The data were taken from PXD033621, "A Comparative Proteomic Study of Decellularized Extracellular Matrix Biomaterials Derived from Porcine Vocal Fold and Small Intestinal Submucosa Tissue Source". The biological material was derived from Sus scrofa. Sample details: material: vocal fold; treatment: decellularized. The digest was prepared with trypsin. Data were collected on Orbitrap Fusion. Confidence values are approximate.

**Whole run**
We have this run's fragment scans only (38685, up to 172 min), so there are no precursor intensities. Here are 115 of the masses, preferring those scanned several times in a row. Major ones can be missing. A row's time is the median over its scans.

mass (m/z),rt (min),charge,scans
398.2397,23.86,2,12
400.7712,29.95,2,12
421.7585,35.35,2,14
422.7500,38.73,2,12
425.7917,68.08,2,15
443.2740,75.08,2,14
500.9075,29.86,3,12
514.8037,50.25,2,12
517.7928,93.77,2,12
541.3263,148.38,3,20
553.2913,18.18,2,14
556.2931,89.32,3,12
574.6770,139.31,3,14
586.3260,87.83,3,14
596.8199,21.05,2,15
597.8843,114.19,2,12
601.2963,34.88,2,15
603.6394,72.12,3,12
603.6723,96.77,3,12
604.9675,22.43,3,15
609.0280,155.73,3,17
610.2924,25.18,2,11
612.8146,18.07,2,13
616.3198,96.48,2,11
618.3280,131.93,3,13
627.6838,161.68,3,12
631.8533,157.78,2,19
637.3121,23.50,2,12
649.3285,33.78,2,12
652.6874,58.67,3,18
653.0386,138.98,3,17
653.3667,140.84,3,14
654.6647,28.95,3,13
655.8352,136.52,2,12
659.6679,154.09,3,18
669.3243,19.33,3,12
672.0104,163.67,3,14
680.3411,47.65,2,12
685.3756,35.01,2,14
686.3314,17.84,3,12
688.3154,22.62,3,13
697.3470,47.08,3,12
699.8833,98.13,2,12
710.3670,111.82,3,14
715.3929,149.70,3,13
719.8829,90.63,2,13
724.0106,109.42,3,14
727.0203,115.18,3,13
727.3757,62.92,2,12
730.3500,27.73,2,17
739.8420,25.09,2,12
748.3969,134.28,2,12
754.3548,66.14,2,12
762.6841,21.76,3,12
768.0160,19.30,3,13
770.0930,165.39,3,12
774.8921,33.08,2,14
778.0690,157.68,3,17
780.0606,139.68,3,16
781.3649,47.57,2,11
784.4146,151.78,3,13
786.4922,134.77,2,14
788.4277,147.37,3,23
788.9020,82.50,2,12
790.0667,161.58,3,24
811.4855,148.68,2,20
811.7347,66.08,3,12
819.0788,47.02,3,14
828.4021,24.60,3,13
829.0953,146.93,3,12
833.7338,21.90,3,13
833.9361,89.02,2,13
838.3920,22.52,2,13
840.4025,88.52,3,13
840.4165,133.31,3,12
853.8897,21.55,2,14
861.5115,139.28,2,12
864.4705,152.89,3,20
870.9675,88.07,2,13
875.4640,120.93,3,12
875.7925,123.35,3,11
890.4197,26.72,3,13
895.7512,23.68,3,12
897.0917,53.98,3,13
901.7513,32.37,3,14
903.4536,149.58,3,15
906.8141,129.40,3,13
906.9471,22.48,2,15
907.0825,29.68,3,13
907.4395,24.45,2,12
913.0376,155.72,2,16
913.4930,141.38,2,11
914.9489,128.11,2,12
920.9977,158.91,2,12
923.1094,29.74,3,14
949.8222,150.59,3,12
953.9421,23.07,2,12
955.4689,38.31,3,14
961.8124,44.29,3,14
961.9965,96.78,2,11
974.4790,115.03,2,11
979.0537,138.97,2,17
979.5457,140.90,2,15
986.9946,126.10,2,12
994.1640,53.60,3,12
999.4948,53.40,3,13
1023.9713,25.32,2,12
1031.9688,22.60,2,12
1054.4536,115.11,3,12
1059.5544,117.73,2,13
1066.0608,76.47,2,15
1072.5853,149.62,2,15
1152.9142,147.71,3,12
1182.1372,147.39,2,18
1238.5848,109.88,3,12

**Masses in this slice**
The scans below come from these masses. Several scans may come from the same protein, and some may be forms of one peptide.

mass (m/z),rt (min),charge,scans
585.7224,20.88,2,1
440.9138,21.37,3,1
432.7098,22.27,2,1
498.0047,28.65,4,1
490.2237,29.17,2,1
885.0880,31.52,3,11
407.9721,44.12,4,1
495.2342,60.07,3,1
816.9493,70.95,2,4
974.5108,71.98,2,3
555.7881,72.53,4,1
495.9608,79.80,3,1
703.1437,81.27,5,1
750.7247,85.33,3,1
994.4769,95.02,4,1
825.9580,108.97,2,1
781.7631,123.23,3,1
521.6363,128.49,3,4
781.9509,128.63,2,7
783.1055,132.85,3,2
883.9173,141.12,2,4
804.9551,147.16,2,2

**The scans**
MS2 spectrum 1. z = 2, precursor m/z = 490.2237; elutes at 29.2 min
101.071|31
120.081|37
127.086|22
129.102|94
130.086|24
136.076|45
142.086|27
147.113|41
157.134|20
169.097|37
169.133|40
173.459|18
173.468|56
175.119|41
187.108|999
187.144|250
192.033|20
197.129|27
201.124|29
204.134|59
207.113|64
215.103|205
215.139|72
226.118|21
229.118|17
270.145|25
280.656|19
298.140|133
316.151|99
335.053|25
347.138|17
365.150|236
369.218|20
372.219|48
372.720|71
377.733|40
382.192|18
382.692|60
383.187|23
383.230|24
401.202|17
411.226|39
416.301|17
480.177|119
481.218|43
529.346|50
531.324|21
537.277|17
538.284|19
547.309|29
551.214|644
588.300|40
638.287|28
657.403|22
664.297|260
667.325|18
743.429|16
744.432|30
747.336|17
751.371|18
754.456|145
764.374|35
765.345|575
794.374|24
Peak identities:
147.113,y1
204.134,y2
365.150,y3
480.177,y4
551.214,y5
664.297,y6
765.345,y7
215.103,b2
316.151,b3
129.102,y1-H2O
130.086,y1-NH3
347.138,y3-H2O
747.336,y7-H2O
298.140,b3-H2O
411.226,b4-H2O
187.108,a2
481.218,prec-H2O^2+
187.144,internal TI-CO
197.129,internal TI-H2O
201.124,internal VT
215.139,internal TI
401.202,internal TIAD
Best candidate: DVTIADC(+58.01)GK - 0.99
Source protein: Peptidyl-prolyl cis-trans isomerase (PPIB, A0A286ZW70)

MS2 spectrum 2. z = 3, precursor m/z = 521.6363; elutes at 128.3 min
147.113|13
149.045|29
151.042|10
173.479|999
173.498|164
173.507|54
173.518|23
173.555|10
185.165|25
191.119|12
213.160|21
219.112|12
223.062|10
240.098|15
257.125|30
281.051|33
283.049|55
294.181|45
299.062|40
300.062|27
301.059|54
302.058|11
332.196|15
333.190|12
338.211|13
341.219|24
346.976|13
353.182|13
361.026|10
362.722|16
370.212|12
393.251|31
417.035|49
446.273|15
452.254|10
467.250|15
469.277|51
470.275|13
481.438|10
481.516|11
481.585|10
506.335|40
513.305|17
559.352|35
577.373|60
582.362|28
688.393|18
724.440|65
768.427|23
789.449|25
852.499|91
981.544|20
Peak identities:
147.113,y1
294.181,y2
393.251,y3
506.335,y4
577.373,y5
724.440,y6
362.722,y6^2+
852.499,y8
981.544,y9
213.160,b2
341.219,b3
469.277,b4
582.362,b5
768.427,b7
452.254,b4-NH3
185.165,a2
332.196,internal FAL
370.212,internal IQQ
Best candidate: VIQQLEGAFALVFK - 0.99
Source protein: Glutamine--fructose-6-phosphate aminotransferase [isomerizing] 1 (GFPT1, A0A8D0SAU1)

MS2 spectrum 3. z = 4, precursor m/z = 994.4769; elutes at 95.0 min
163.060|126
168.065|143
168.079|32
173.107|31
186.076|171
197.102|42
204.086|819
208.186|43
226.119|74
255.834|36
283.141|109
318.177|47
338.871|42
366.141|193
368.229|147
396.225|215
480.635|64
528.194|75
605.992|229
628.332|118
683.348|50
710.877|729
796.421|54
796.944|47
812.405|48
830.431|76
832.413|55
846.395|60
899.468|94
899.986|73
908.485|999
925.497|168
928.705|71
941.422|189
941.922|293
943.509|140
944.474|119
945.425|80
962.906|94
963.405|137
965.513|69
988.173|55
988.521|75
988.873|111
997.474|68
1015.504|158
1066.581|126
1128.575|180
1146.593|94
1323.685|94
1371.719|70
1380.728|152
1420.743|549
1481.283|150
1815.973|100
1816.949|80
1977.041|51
Peak identities: none made
Best candidate: no peptide assigned

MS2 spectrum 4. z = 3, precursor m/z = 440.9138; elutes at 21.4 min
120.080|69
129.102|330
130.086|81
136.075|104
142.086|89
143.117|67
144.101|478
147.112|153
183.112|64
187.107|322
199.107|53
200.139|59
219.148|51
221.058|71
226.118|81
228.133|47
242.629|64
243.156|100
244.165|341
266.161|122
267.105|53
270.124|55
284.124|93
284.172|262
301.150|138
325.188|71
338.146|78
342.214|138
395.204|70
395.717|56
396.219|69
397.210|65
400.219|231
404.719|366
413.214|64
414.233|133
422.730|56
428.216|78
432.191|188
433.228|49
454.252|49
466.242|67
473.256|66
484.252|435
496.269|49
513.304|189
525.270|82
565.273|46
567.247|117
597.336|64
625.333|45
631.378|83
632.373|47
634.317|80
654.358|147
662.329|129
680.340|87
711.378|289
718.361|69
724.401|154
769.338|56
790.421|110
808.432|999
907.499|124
Peak identities:
147.112,y1
284.172,y2
413.214,y3
484.252,y4
242.629,y4^2+
597.336,y5
654.358,y6
711.378,y7
808.432,y8
404.719,y8^2+
907.499,y9
454.252,y9^2+
228.133,b2
414.233,b3
513.304,b4
724.401,b7
129.102,y1-H2O
130.086,y1-NH3
266.161,y2-H2O
395.204,y3-H2O
466.242,y4-H2O
790.421,y8-H2O
395.717,y8-H2O^2+
396.219,b3-H2O
397.210,b3-NH3
199.107,b3-NH3^2+
325.188,b6-H2O^2+
200.139,a2
301.150,internal NK(+58.01)
338.146,internal AEH
400.219,internal NK(+58.01)V
525.270,internal PGGLAE
Best candidate: LNK(+58.01)VPGGLAEHK - 0.75
Source protein: Decorin (DCN, Q9XSD9), if the peptide is right

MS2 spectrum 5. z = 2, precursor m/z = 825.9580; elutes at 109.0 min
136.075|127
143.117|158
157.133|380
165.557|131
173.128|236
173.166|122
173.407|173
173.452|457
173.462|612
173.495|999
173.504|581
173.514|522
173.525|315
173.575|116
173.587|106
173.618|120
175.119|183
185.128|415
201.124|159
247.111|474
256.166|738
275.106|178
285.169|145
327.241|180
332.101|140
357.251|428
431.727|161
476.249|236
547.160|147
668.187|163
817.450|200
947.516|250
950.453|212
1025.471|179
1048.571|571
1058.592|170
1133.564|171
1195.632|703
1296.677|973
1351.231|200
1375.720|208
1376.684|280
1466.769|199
Peak identities:
357.251,y3
947.516,y8
1048.571,y9
1195.632,y10
1296.677,y11
1466.769,y13
185.128,b2
256.166,b3
157.133,a2
817.450,prec-NH3^2+
Best candidate: ALAVTFTNFVTEPLK - 0.99
Source protein: Chloride channel CLIC-like protein 1 (CLCC1, F1S5Y7)

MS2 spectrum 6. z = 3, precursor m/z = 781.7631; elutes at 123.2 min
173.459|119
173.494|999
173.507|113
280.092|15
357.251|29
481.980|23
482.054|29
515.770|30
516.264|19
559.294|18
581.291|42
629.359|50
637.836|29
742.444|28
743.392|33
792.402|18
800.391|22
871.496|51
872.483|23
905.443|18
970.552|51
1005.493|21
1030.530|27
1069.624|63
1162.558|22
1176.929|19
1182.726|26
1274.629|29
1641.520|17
Peak identities:
357.251,y3
629.359,y6
742.444,y7
871.496,y8
970.552,y9
1069.624,y10
1182.726,y11
1030.530,b9
515.770,b9^2+
581.291,b10^2+
637.836,b11^2+
792.402,b14-H2O^2+
Best candidate: K(+58.01)AVFNGLNQMIVVELGTNPLK - 0.35
Source protein: Decorin (DCN, Q9XSD9), if the peptide is right

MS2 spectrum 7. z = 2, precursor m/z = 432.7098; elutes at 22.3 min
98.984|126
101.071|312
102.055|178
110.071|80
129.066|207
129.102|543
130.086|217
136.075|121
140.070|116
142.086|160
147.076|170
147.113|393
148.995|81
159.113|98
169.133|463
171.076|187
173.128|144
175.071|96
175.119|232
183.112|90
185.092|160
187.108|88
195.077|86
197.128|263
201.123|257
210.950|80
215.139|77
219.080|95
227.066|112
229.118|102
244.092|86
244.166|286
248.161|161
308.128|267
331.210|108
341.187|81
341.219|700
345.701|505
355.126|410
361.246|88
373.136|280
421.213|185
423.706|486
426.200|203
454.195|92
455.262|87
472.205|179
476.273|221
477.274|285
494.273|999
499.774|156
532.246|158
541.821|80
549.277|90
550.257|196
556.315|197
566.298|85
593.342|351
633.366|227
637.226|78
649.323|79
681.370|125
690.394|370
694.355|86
Peak identities:
147.113,y1
308.128,y2
421.213,y3
550.257,y4
649.323,y5
129.102,y1-H2O
130.086,y1-NH3
532.246,y4-H2O
426.200,b4-H2O
101.071,a1
423.706,prec-H2O^2+
102.055,Imm-E
Best candidate: QSVELC(+58.01)K - 0.99
Source protein: Clathrin heavy chain (CLTC, A0A8D1AA85)
Another precursor seems to contribute: SSPVYVGR (2+), giving b2 175.071, y1 175.119, y3 331.210, y4 494.273, y5 593.342, y6 690.394

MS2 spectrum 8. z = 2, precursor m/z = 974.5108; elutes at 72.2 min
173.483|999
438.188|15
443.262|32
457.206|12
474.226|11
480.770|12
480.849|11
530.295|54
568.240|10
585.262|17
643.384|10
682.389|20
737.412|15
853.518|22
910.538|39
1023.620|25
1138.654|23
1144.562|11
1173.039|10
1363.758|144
Peak identities:
443.262,y4
530.295,y5
643.384,y6
853.518,y8
910.538,y9
1023.620,y10
1138.654,y11
1363.758,y14
682.389,y14^2+
457.206,b5
585.262,b6
737.412,y15-H2O^2+
568.240,b6-NH3
Best candidate: VNAGDQPGADLGPLISPQAK - 0.90
Source protein: Methylmalonate-semialdehyde/malonate-semialdehyde dehydrogenase [acylating], mitochondrial (ALDH6A1, A0A8D1DYX8)

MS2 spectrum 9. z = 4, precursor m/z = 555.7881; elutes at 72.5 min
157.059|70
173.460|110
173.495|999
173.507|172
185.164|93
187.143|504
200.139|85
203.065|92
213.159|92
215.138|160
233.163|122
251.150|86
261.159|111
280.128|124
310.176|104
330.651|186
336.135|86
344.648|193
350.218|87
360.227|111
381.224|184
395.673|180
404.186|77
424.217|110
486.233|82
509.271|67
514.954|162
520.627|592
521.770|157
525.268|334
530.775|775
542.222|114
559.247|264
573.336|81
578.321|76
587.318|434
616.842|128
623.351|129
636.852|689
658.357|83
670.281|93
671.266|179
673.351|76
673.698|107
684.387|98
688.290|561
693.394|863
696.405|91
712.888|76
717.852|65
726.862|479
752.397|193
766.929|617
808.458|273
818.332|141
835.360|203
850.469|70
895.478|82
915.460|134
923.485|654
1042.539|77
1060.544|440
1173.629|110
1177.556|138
Peak identities:
310.176,y2
424.217,y3
525.268,y4
808.458,y7
923.485,y8
1060.544,y9
530.775,y9^2+
1173.629,y10
587.318,y10^2+
636.852,y11^2+
693.394,y12^2+
766.929,y13^2+
203.065,b2
559.247,b5
280.128,b5^2+
688.290,b6
344.648,b6^2+
835.360,b7
1042.539,y9-H2O
521.770,y9-H2O^2+
684.387,y12-H2O^2+
542.222,b5-NH3
670.281,b6-H2O
671.266,b6-NH3
336.135,b6-NH3^2+
818.332,b7-NH3
185.164,internal IV-CO
187.143,internal IT-CO
213.159,internal IV
215.138,internal IT
233.163,internal FI-CO
251.150,internal IH
261.159,internal FI
350.218,internal VIH
360.227,internal FIV
486.233,internal KNNE
Best candidate: SDKNNEFIVIHN(+0.98)GIITNYK - 0.99
Source protein: Glutamine--fructose-6-phosphate aminotransferase [isomerizing] 1 (GFPT1, A0A8D0SAU1)

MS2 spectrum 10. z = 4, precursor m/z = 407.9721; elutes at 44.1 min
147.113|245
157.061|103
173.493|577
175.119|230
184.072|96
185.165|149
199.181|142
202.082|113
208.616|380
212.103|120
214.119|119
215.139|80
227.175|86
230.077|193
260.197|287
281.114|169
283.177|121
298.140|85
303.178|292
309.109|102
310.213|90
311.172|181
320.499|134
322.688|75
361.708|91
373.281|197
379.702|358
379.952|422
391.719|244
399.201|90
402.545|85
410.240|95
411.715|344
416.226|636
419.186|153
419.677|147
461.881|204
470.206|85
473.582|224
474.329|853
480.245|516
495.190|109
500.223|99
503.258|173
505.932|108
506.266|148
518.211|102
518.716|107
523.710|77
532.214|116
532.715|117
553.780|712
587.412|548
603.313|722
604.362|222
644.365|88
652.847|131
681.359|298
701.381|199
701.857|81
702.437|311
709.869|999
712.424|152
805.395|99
Peak identities:
175.119,y1
503.258,y5
411.715,y7^2+
480.245,y8^2+
320.499,y8^3+
553.780,y9^2+
603.313,y10^2+
402.545,y10^3+
652.847,y11^2+
681.359,y12^2+
709.869,y13^2+
473.582,y13^3+
505.932,y14^3+
379.702,y14^4+
805.395,y7-NH3
212.103,internal PGG
214.119,internal GGV
311.172,internal PGGV
410.240,internal PGGVV
379.952,y14^4+ M+1
506.266,y14^3+ M+1
Best candidate: LPGGVVFHYRPGSSR - 0.99
Source protein: Aggrecan core protein (ACAN, Q29011)
Another precursor seems to contribute: NDITLLK (2+), giving y1 147.113, b2 230.077, y2 260.197, y3 373.281, y4 474.329, y5 587.412, y6 702.437

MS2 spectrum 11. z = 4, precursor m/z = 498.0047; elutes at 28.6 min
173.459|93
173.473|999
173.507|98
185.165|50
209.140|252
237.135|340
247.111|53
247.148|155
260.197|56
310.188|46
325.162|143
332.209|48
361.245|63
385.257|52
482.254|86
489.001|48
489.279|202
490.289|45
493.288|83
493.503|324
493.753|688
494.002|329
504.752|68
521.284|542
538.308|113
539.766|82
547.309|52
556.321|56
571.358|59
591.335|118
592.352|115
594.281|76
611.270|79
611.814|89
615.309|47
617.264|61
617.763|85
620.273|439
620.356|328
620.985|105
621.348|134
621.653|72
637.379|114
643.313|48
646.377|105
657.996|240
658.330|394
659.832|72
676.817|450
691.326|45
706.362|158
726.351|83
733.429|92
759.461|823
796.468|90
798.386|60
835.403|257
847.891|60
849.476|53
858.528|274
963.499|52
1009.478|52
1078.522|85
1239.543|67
Peak identities:
260.197,y2
361.245,y3
490.289,y4
591.335,y5
706.362,y6
835.403,y7
963.499,y8
482.254,y8^2+
1078.522,y9
539.766,y9^2+
1239.543,y10
620.273,y10^2+
676.817,y11^2+
726.351,y12^2+
620.985,y16^3+
538.308,b5
637.379,b6
237.135,y4-NH3^2+
611.270,y10-H2O^2+
325.162,b3-NH3
521.284,b5-NH3
620.356,b6-NH3
310.188,b6-H2O^2+
1009.478,b9-NH3
504.752,b9-H2O^2+
691.326,b12-NH3^2+
493.503,prec-H2O^4+
493.753,prec-NH3^4+
494.002,prec-NH3^4+ M+1
Best candidate: QGRPVVIC(+58.01)DKEDTETIK - 0.99
Source protein: Glutamine--fructose-6-phosphate aminotransferase [isomerizing] 1 (GFPT1, A0A8D0SAU1)
Another precursor seems to contribute: HVLVTLGEK (2+), giving y5 547.309, y6 646.377, y7 759.461, y8 858.528

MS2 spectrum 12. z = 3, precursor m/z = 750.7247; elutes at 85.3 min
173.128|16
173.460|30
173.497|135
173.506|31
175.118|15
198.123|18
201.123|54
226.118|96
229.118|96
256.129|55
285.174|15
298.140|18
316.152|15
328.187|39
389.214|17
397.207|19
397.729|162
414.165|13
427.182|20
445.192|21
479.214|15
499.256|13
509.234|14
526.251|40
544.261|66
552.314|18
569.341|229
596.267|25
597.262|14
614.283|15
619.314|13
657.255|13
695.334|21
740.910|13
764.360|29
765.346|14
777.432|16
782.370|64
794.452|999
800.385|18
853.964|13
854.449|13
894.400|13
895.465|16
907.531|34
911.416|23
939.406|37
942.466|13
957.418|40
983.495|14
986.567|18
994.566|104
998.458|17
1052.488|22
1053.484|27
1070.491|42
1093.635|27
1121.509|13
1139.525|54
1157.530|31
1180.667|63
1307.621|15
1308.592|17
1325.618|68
Peak identities:
175.118,y1
569.341,y5
285.174,y5^2+
794.452,y7
397.729,y7^2+
907.531,y8
994.566,y9
1093.635,y10
1180.667,y11
853.964,y16^2+
229.118,b2
328.187,b3
544.261,b5
957.418,b9
1070.491,b10
1157.530,b11
552.314,y5-NH3
777.432,y7-NH3
389.214,y7-NH3^2+
397.207,b4-H2O
526.251,b5-H2O
939.406,b9-H2O
1052.488,b10-H2O
1139.525,b11-H2O
1325.618,b13-H2O
201.123,a2
198.123,internal PQ-CO
226.118,internal PQ
298.140,internal EVS-H2O
316.152,internal EVS
445.192,internal EVSE
1053.484,b10-H2O M+1
Best candidate: VEVSEPDNSLSVSIPQPSPLR - 0.99
Source protein: Aggrecan core protein (ACAN, Q29011)

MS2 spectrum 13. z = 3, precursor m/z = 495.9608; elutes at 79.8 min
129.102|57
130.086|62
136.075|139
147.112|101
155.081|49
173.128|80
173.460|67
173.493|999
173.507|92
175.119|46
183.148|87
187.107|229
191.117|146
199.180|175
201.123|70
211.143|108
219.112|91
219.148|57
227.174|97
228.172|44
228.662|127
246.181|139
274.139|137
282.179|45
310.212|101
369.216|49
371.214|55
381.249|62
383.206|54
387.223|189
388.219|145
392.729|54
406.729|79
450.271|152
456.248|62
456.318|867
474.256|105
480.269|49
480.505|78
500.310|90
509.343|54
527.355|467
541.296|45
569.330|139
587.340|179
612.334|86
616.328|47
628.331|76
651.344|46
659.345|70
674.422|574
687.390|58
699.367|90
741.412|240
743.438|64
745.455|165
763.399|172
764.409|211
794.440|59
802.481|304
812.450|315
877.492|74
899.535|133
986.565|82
Peak identities:
147.112,y1
246.181,y2
456.318,y4
228.662,y4^2+
527.355,y5
674.422,y6
745.455,y7
802.481,y8
899.535,y9
450.271,y9^2+
986.565,y10
201.123,b2
387.223,b3
500.310,b4
587.340,b5
741.412,b7
371.214,b7^2+
812.450,b8
406.729,b8^2+
129.102,y1-H2O
130.086,y1-NH3
228.172,y2-H2O
369.216,b3-H2O
569.330,b5-H2O
794.440,b8-H2O
612.334,b12-NH3^2+
173.128,a2
743.438,prec^2+
155.081,internal PG
183.148,internal PL-CO
191.117,internal AF-CO
211.143,internal PL
219.112,internal AF
274.139,internal SK(+58.01)
282.179,internal APL
310.212,internal PLV
381.249,internal APLV
474.256,internal SK(+58.01)IS
Best candidate: ISK(+58.01)ISPGAFAPLVK - 0.75
Source protein: Decorin (DCN, Q9XSD9), if the peptide is right

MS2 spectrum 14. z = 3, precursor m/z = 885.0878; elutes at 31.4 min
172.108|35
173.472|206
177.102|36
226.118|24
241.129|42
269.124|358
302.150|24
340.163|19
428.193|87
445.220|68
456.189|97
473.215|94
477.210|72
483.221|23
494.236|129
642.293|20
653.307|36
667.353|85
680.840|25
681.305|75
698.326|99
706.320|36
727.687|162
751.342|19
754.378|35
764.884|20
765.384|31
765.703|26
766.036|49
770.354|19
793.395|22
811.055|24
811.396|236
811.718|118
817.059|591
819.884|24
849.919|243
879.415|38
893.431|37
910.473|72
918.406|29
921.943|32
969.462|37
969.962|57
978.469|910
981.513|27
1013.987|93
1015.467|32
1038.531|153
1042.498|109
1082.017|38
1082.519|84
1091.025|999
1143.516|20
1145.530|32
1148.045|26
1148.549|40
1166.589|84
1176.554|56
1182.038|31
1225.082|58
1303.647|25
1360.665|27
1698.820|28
Peak identities: none made
Best candidate: none found

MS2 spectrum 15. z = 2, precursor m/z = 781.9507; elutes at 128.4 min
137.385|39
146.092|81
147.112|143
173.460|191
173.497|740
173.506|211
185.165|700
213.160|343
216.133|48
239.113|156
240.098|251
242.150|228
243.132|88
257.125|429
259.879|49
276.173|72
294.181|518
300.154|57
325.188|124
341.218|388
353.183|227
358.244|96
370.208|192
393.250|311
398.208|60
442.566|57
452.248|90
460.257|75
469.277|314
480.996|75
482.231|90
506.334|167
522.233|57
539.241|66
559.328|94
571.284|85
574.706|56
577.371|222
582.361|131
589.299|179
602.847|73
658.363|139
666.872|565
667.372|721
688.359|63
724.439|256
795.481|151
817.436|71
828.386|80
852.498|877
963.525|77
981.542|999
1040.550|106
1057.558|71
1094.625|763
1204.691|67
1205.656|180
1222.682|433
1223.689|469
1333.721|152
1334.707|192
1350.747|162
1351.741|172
The same neutral mass as scan 2, in a different charge state and at about the same time. Shared peaks include scan 2's y1, y2, y3, y4, y5, y6, y8 and y9.
Peak identities:
147.112,y1
294.181,y2
393.250,y3
506.334,y4
577.371,y5
724.439,y6
795.481,y7
852.498,y8
981.542,y9
1094.625,y10
1222.682,y11
1350.747,y12
213.160,b2
341.218,b3
469.277,b4
582.361,b5
276.173,y2-H2O
963.525,y9-H2O
1205.656,y11-NH3
1333.721,y12-NH3
666.872,y12-H2O^2+
452.248,b4-NH3
1040.550,b10-NH3
185.165,a2
242.150,internal IQ
243.132,internal LE
257.125,internal QQ
300.154,internal LEG
370.208,internal IQQ
667.372,y12-H2O^2+ M+1
1223.689,y11 M+1
1351.741,y12 M+1
Best candidate: VIQQLEGAFALVFK - 0.99
Source protein: Glutamine--fructose-6-phosphate aminotransferase [isomerizing] 1 (GFPT1, A0A8D0SAU1)

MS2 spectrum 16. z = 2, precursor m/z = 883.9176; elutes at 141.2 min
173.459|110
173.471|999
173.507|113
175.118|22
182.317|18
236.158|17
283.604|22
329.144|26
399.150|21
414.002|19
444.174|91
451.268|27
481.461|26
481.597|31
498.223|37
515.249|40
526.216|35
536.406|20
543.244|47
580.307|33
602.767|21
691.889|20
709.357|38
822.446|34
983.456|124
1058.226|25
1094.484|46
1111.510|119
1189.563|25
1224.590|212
Peak identities:
175.118,y1
451.268,y3
580.307,y4
709.357,y5
822.446,y6
983.456,y7
1111.510,y8
1224.590,y9
444.174,b4
543.244,b5
1094.484,y8-NH3
526.216,b5-NH3
515.249,a5
Best candidate: VDDNVLQC(+58.01)LEEYLR - 0.99
Source protein: Beta-1,3-galactosyl-O-glycosyl-glycoprotein beta-1,6-N-acetylglucosaminyltransferase 3 (GCNT3, A0A4X1TNM9)

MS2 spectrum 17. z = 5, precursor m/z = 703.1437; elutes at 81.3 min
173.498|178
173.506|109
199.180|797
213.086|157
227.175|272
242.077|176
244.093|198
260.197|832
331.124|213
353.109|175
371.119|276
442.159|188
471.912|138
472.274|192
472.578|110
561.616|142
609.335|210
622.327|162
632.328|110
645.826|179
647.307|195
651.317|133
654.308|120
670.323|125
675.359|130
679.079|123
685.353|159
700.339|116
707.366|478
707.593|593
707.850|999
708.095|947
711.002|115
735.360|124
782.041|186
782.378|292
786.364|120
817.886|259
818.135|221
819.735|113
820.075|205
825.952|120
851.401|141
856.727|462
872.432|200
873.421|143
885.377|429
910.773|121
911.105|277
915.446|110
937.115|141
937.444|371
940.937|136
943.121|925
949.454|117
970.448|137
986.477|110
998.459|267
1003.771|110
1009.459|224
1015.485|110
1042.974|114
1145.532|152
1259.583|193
Peak identities:
260.197,y2
472.274,y4
609.335,y5
885.377,y7
998.459,y8
1145.532,y9
1259.583,y10
940.937,y16^2+
1009.459,y17^2+
711.002,y18^3+
782.041,y20^3+
819.735,y21^3+
872.432,y23^3+
910.773,y24^3+
943.121,y25^3+
227.175,b2
685.353,b7
199.180,a2
331.124,internal QDS
782.378,y20^3+ M+1
820.075,y21^3+ M+1
911.105,y24^3+ M+1
Best candidate: LLQDSGAPDGTLNVIHGQHEAVNFIC(+58.01)DHPDIK - 0.99
Source protein: Methylmalonate-semialdehyde/malonate-semialdehyde dehydrogenase [acylating], mitochondrial (ALDH6A1, A0A8D1DYX8)

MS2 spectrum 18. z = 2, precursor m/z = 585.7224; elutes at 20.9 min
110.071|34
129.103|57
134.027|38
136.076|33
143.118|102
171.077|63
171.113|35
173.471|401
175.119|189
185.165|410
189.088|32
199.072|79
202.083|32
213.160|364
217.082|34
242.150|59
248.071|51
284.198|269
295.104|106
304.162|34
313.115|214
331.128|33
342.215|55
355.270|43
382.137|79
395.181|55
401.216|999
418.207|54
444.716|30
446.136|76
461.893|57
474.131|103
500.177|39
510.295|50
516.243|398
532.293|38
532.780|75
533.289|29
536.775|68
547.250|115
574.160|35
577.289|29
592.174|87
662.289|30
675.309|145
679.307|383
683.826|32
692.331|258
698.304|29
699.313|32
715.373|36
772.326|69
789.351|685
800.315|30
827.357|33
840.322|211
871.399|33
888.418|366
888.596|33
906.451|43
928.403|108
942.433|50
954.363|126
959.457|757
Peak identities:
175.119,y1
304.162,y2
401.216,y3
516.243,y4
679.307,y5
840.322,y6
954.363,y7
217.082,b2
331.128,b3
199.072,b2-H2O
313.115,b3-H2O
474.131,b4-H2O
189.088,a2
136.076,Imm-Y
Best candidate: ESNC(+58.01)YDPER - 0.99
Source protein: Clathrin heavy chain (CLTC, A0A8D1AA85)
Another precursor seems to contribute: VLAVNQENER (2+), giving b2 213.160, b3 284.198, y3 418.207, y4 547.250, y5 675.309, y6 789.351, y7 888.418, y8 959.457

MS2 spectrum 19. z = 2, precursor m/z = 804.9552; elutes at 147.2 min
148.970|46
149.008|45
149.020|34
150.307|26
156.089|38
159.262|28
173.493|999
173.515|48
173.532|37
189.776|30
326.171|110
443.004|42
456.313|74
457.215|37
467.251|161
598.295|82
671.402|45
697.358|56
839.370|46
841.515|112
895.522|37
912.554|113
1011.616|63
Peak identities:
912.554,y8
697.358,b6
Best candidate: (-17.03)-QGRQMLIGFLVVHK - 0.25
Source protein: E3 ubiquitin-protein ligase Midline-1 (A0A4X1UPP8), if the peptide is right

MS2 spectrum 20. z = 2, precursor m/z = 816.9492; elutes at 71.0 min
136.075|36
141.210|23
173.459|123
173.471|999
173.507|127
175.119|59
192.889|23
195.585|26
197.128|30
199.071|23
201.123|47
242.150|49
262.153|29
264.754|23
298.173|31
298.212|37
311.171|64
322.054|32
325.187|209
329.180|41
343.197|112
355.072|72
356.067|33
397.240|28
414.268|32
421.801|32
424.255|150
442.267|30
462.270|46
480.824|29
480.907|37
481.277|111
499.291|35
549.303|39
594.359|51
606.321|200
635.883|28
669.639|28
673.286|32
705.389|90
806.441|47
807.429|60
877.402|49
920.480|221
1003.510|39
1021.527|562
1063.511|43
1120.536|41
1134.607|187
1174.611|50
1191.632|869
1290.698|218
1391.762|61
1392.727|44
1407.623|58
Peak identities:
175.119,y1
262.153,y2
462.270,y4
549.303,y5
606.321,y6
705.389,y7
806.441,y8
920.480,y9
1021.527,y10
1134.607,y11
1191.632,y12
1290.698,y13
1391.762,y14
242.150,b3
343.197,b4
442.267,b5
499.291,b6
1003.510,y10-H2O
1174.611,y12-NH3
325.187,b4-H2O
424.255,b5-H2O
481.277,b6-H2O
594.359,b7-H2O
201.123,internal TV
311.171,internal ITN-H2O
329.180,internal ITN
Best candidate: GALTVGITNTVGSSISR - 0.99
Source protein: Glutamine--fructose-6-phosphate aminotransferase [isomerizing] 1 (GFPT1, A0A8D0SAU1)

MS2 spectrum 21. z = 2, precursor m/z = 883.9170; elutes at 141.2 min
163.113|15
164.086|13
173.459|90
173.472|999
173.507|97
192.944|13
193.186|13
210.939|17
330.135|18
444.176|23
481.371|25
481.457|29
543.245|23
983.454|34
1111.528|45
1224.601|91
Same precursor as scan 16 and at about the same time. Recurring here: that scan's b4, b5, y7, y8 and y9.
Peak identities:
983.454,y7
1111.528,y8
1224.601,y9
330.135,b3
444.176,b4
543.245,b5
Best candidate: VDDNVLQC(+58.01)LEEYLR - 0.90
Source protein: Beta-1,3-galactosyl-O-glycosyl-glycoprotein beta-1,6-N-acetylglucosaminyltransferase 3 (GCNT3, A0A4X1TNM9)

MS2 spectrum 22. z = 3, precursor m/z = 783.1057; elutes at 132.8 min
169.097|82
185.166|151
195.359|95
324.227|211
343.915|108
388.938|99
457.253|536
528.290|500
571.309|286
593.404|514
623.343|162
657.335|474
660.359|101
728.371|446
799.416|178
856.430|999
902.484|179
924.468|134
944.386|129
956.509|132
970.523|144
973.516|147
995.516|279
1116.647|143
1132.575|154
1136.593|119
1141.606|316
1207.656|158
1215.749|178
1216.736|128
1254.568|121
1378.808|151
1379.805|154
Peak identities:
457.253,y5
528.290,y6
657.335,y7
728.371,y8
799.416,y9
856.430,y10
1132.575,y12
593.404,b6
1215.749,b12
1378.808,b13
169.097,internal AP
324.227,internal PLL
623.343,internal PLSPEV
1379.805,b13 M+1
Best candidate: LGVPLLPLSPEVYLGAAEAPGAGR - 0.90
Source protein: Malonate--CoA ligase ACSF3, mitochondrial (ACSF3, A0A286ZYB0)

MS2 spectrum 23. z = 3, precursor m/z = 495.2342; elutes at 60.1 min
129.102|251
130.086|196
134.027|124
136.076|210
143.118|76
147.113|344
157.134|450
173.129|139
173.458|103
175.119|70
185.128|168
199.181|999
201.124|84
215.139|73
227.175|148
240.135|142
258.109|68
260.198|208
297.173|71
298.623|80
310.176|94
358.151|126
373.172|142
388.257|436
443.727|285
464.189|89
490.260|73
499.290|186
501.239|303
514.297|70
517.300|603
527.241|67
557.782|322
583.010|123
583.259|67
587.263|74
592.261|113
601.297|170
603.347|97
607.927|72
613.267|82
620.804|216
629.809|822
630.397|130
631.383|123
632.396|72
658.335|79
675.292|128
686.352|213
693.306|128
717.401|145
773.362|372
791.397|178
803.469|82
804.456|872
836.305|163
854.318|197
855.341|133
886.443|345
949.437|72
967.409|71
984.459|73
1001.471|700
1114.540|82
Peak identities:
147.113,y1
260.198,y2
388.257,y4
517.300,y5
791.397,y7
358.151,b3
592.261,b5
693.306,b6
854.318,b7
967.409,b8
129.102,y1-H2O
130.086,y1-NH3
499.290,y5-H2O
675.292,b6-H2O
836.305,b7-H2O
258.109,internal EGA
136.076,Imm-Y
Best candidate: GYHYATC(+58.01)LEGALK - 0.99
Source protein: Glutamine--fructose-6-phosphate aminotransferase [isomerizing] 1 (GFPT1, A0A8D0SAU1)

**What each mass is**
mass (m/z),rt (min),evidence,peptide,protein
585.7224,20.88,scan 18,ESNC(+58.01)YDPER,CLTC
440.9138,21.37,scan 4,LNK(+58.01)VPGGLAEHK (uncertain),"DCN, if the peptide is right"
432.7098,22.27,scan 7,QSVELC(+58.01)K,CLTC
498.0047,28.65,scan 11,QGRPVVIC(+58.01)DKEDTETIK,GFPT1
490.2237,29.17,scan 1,DVTIADC(+58.01)GK,PPIB
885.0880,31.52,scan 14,unassigned,-
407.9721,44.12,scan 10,LPGGVVFHYRPGSSR,ACAN
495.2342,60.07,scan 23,GYHYATC(+58.01)LEGALK,GFPT1
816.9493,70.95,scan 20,GALTVGITNTVGSSISR,GFPT1
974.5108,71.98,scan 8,VNAGDQPGADLGPLISPQAK,ALDH6A1
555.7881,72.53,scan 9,SDKNNEFIVIHN(+0.98)GIITNYK,GFPT1
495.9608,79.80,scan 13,ISK(+58.01)ISPGAFAPLVK (uncertain),"DCN, if the peptide is right"
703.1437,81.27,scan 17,LLQDSGAPDGTLNVIHGQHEAVNFIC(+58.01)DHPDIK,ALDH6A1
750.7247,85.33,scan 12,VEVSEPDNSLSVSIPQPSPLR,ACAN
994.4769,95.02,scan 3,unassigned,-
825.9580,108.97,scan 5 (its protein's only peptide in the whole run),ALAVTFTNFVTEPLK,CLCC1 (rests on one peptide)
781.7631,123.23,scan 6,K(+58.01)AVFNGLNQMIVVELGTNPLK (only a guess),"DCN, if the peptide is right"
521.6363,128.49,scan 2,VIQQLEGAFALVFK,GFPT1
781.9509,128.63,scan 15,VIQQLEGAFALVFK,GFPT1
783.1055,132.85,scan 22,LGVPLLPLSPEVYLGAAEAPGAGR,ACSF3
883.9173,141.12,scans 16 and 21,VDDNVLQC(+58.01)LEEYLR,GCNT3
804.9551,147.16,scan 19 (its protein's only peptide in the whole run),(-17.03)-QGRQMLIGFLVVHK (only a guess),"E3 ubiquitin-protein ligase Midline-1 (A0A4X1UPP8), if the peptide is right (rests on one peptide)"

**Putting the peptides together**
- Scans 2, 9, 11, 15, 20 and 23: 5 peptides of Glutamine--fructose-6-phosphate aminotransferase [isomerizing] 1 (GFPT1, A0A8D0SAU1). These scans cover residues 112-130, 177-190, 458-474, 564-576 and 631-647 of its 704 residues.
- Scans 7 and 18: 2 peptides of Clathrin heavy chain (CLTC, A0A8D1AA85). These scans cover residues 750-758 and 1523-1529 of its 1688 residues.
- Scans 8 and 17: 2 peptides of Methylmalonate-semialdehyde/malonate-semialdehyde dehydrogenase [acylating], mitochondrial (ALDH6A1, A0A8D1DYX8). These scans cover residues 223-254 and 344-363 of its 534 residues.
- Scans 10 and 12: 2 peptides of Aggrecan core protein (ACAN, Q29011). These scans cover residues 20-40 and 483-497 of its 2434 residues.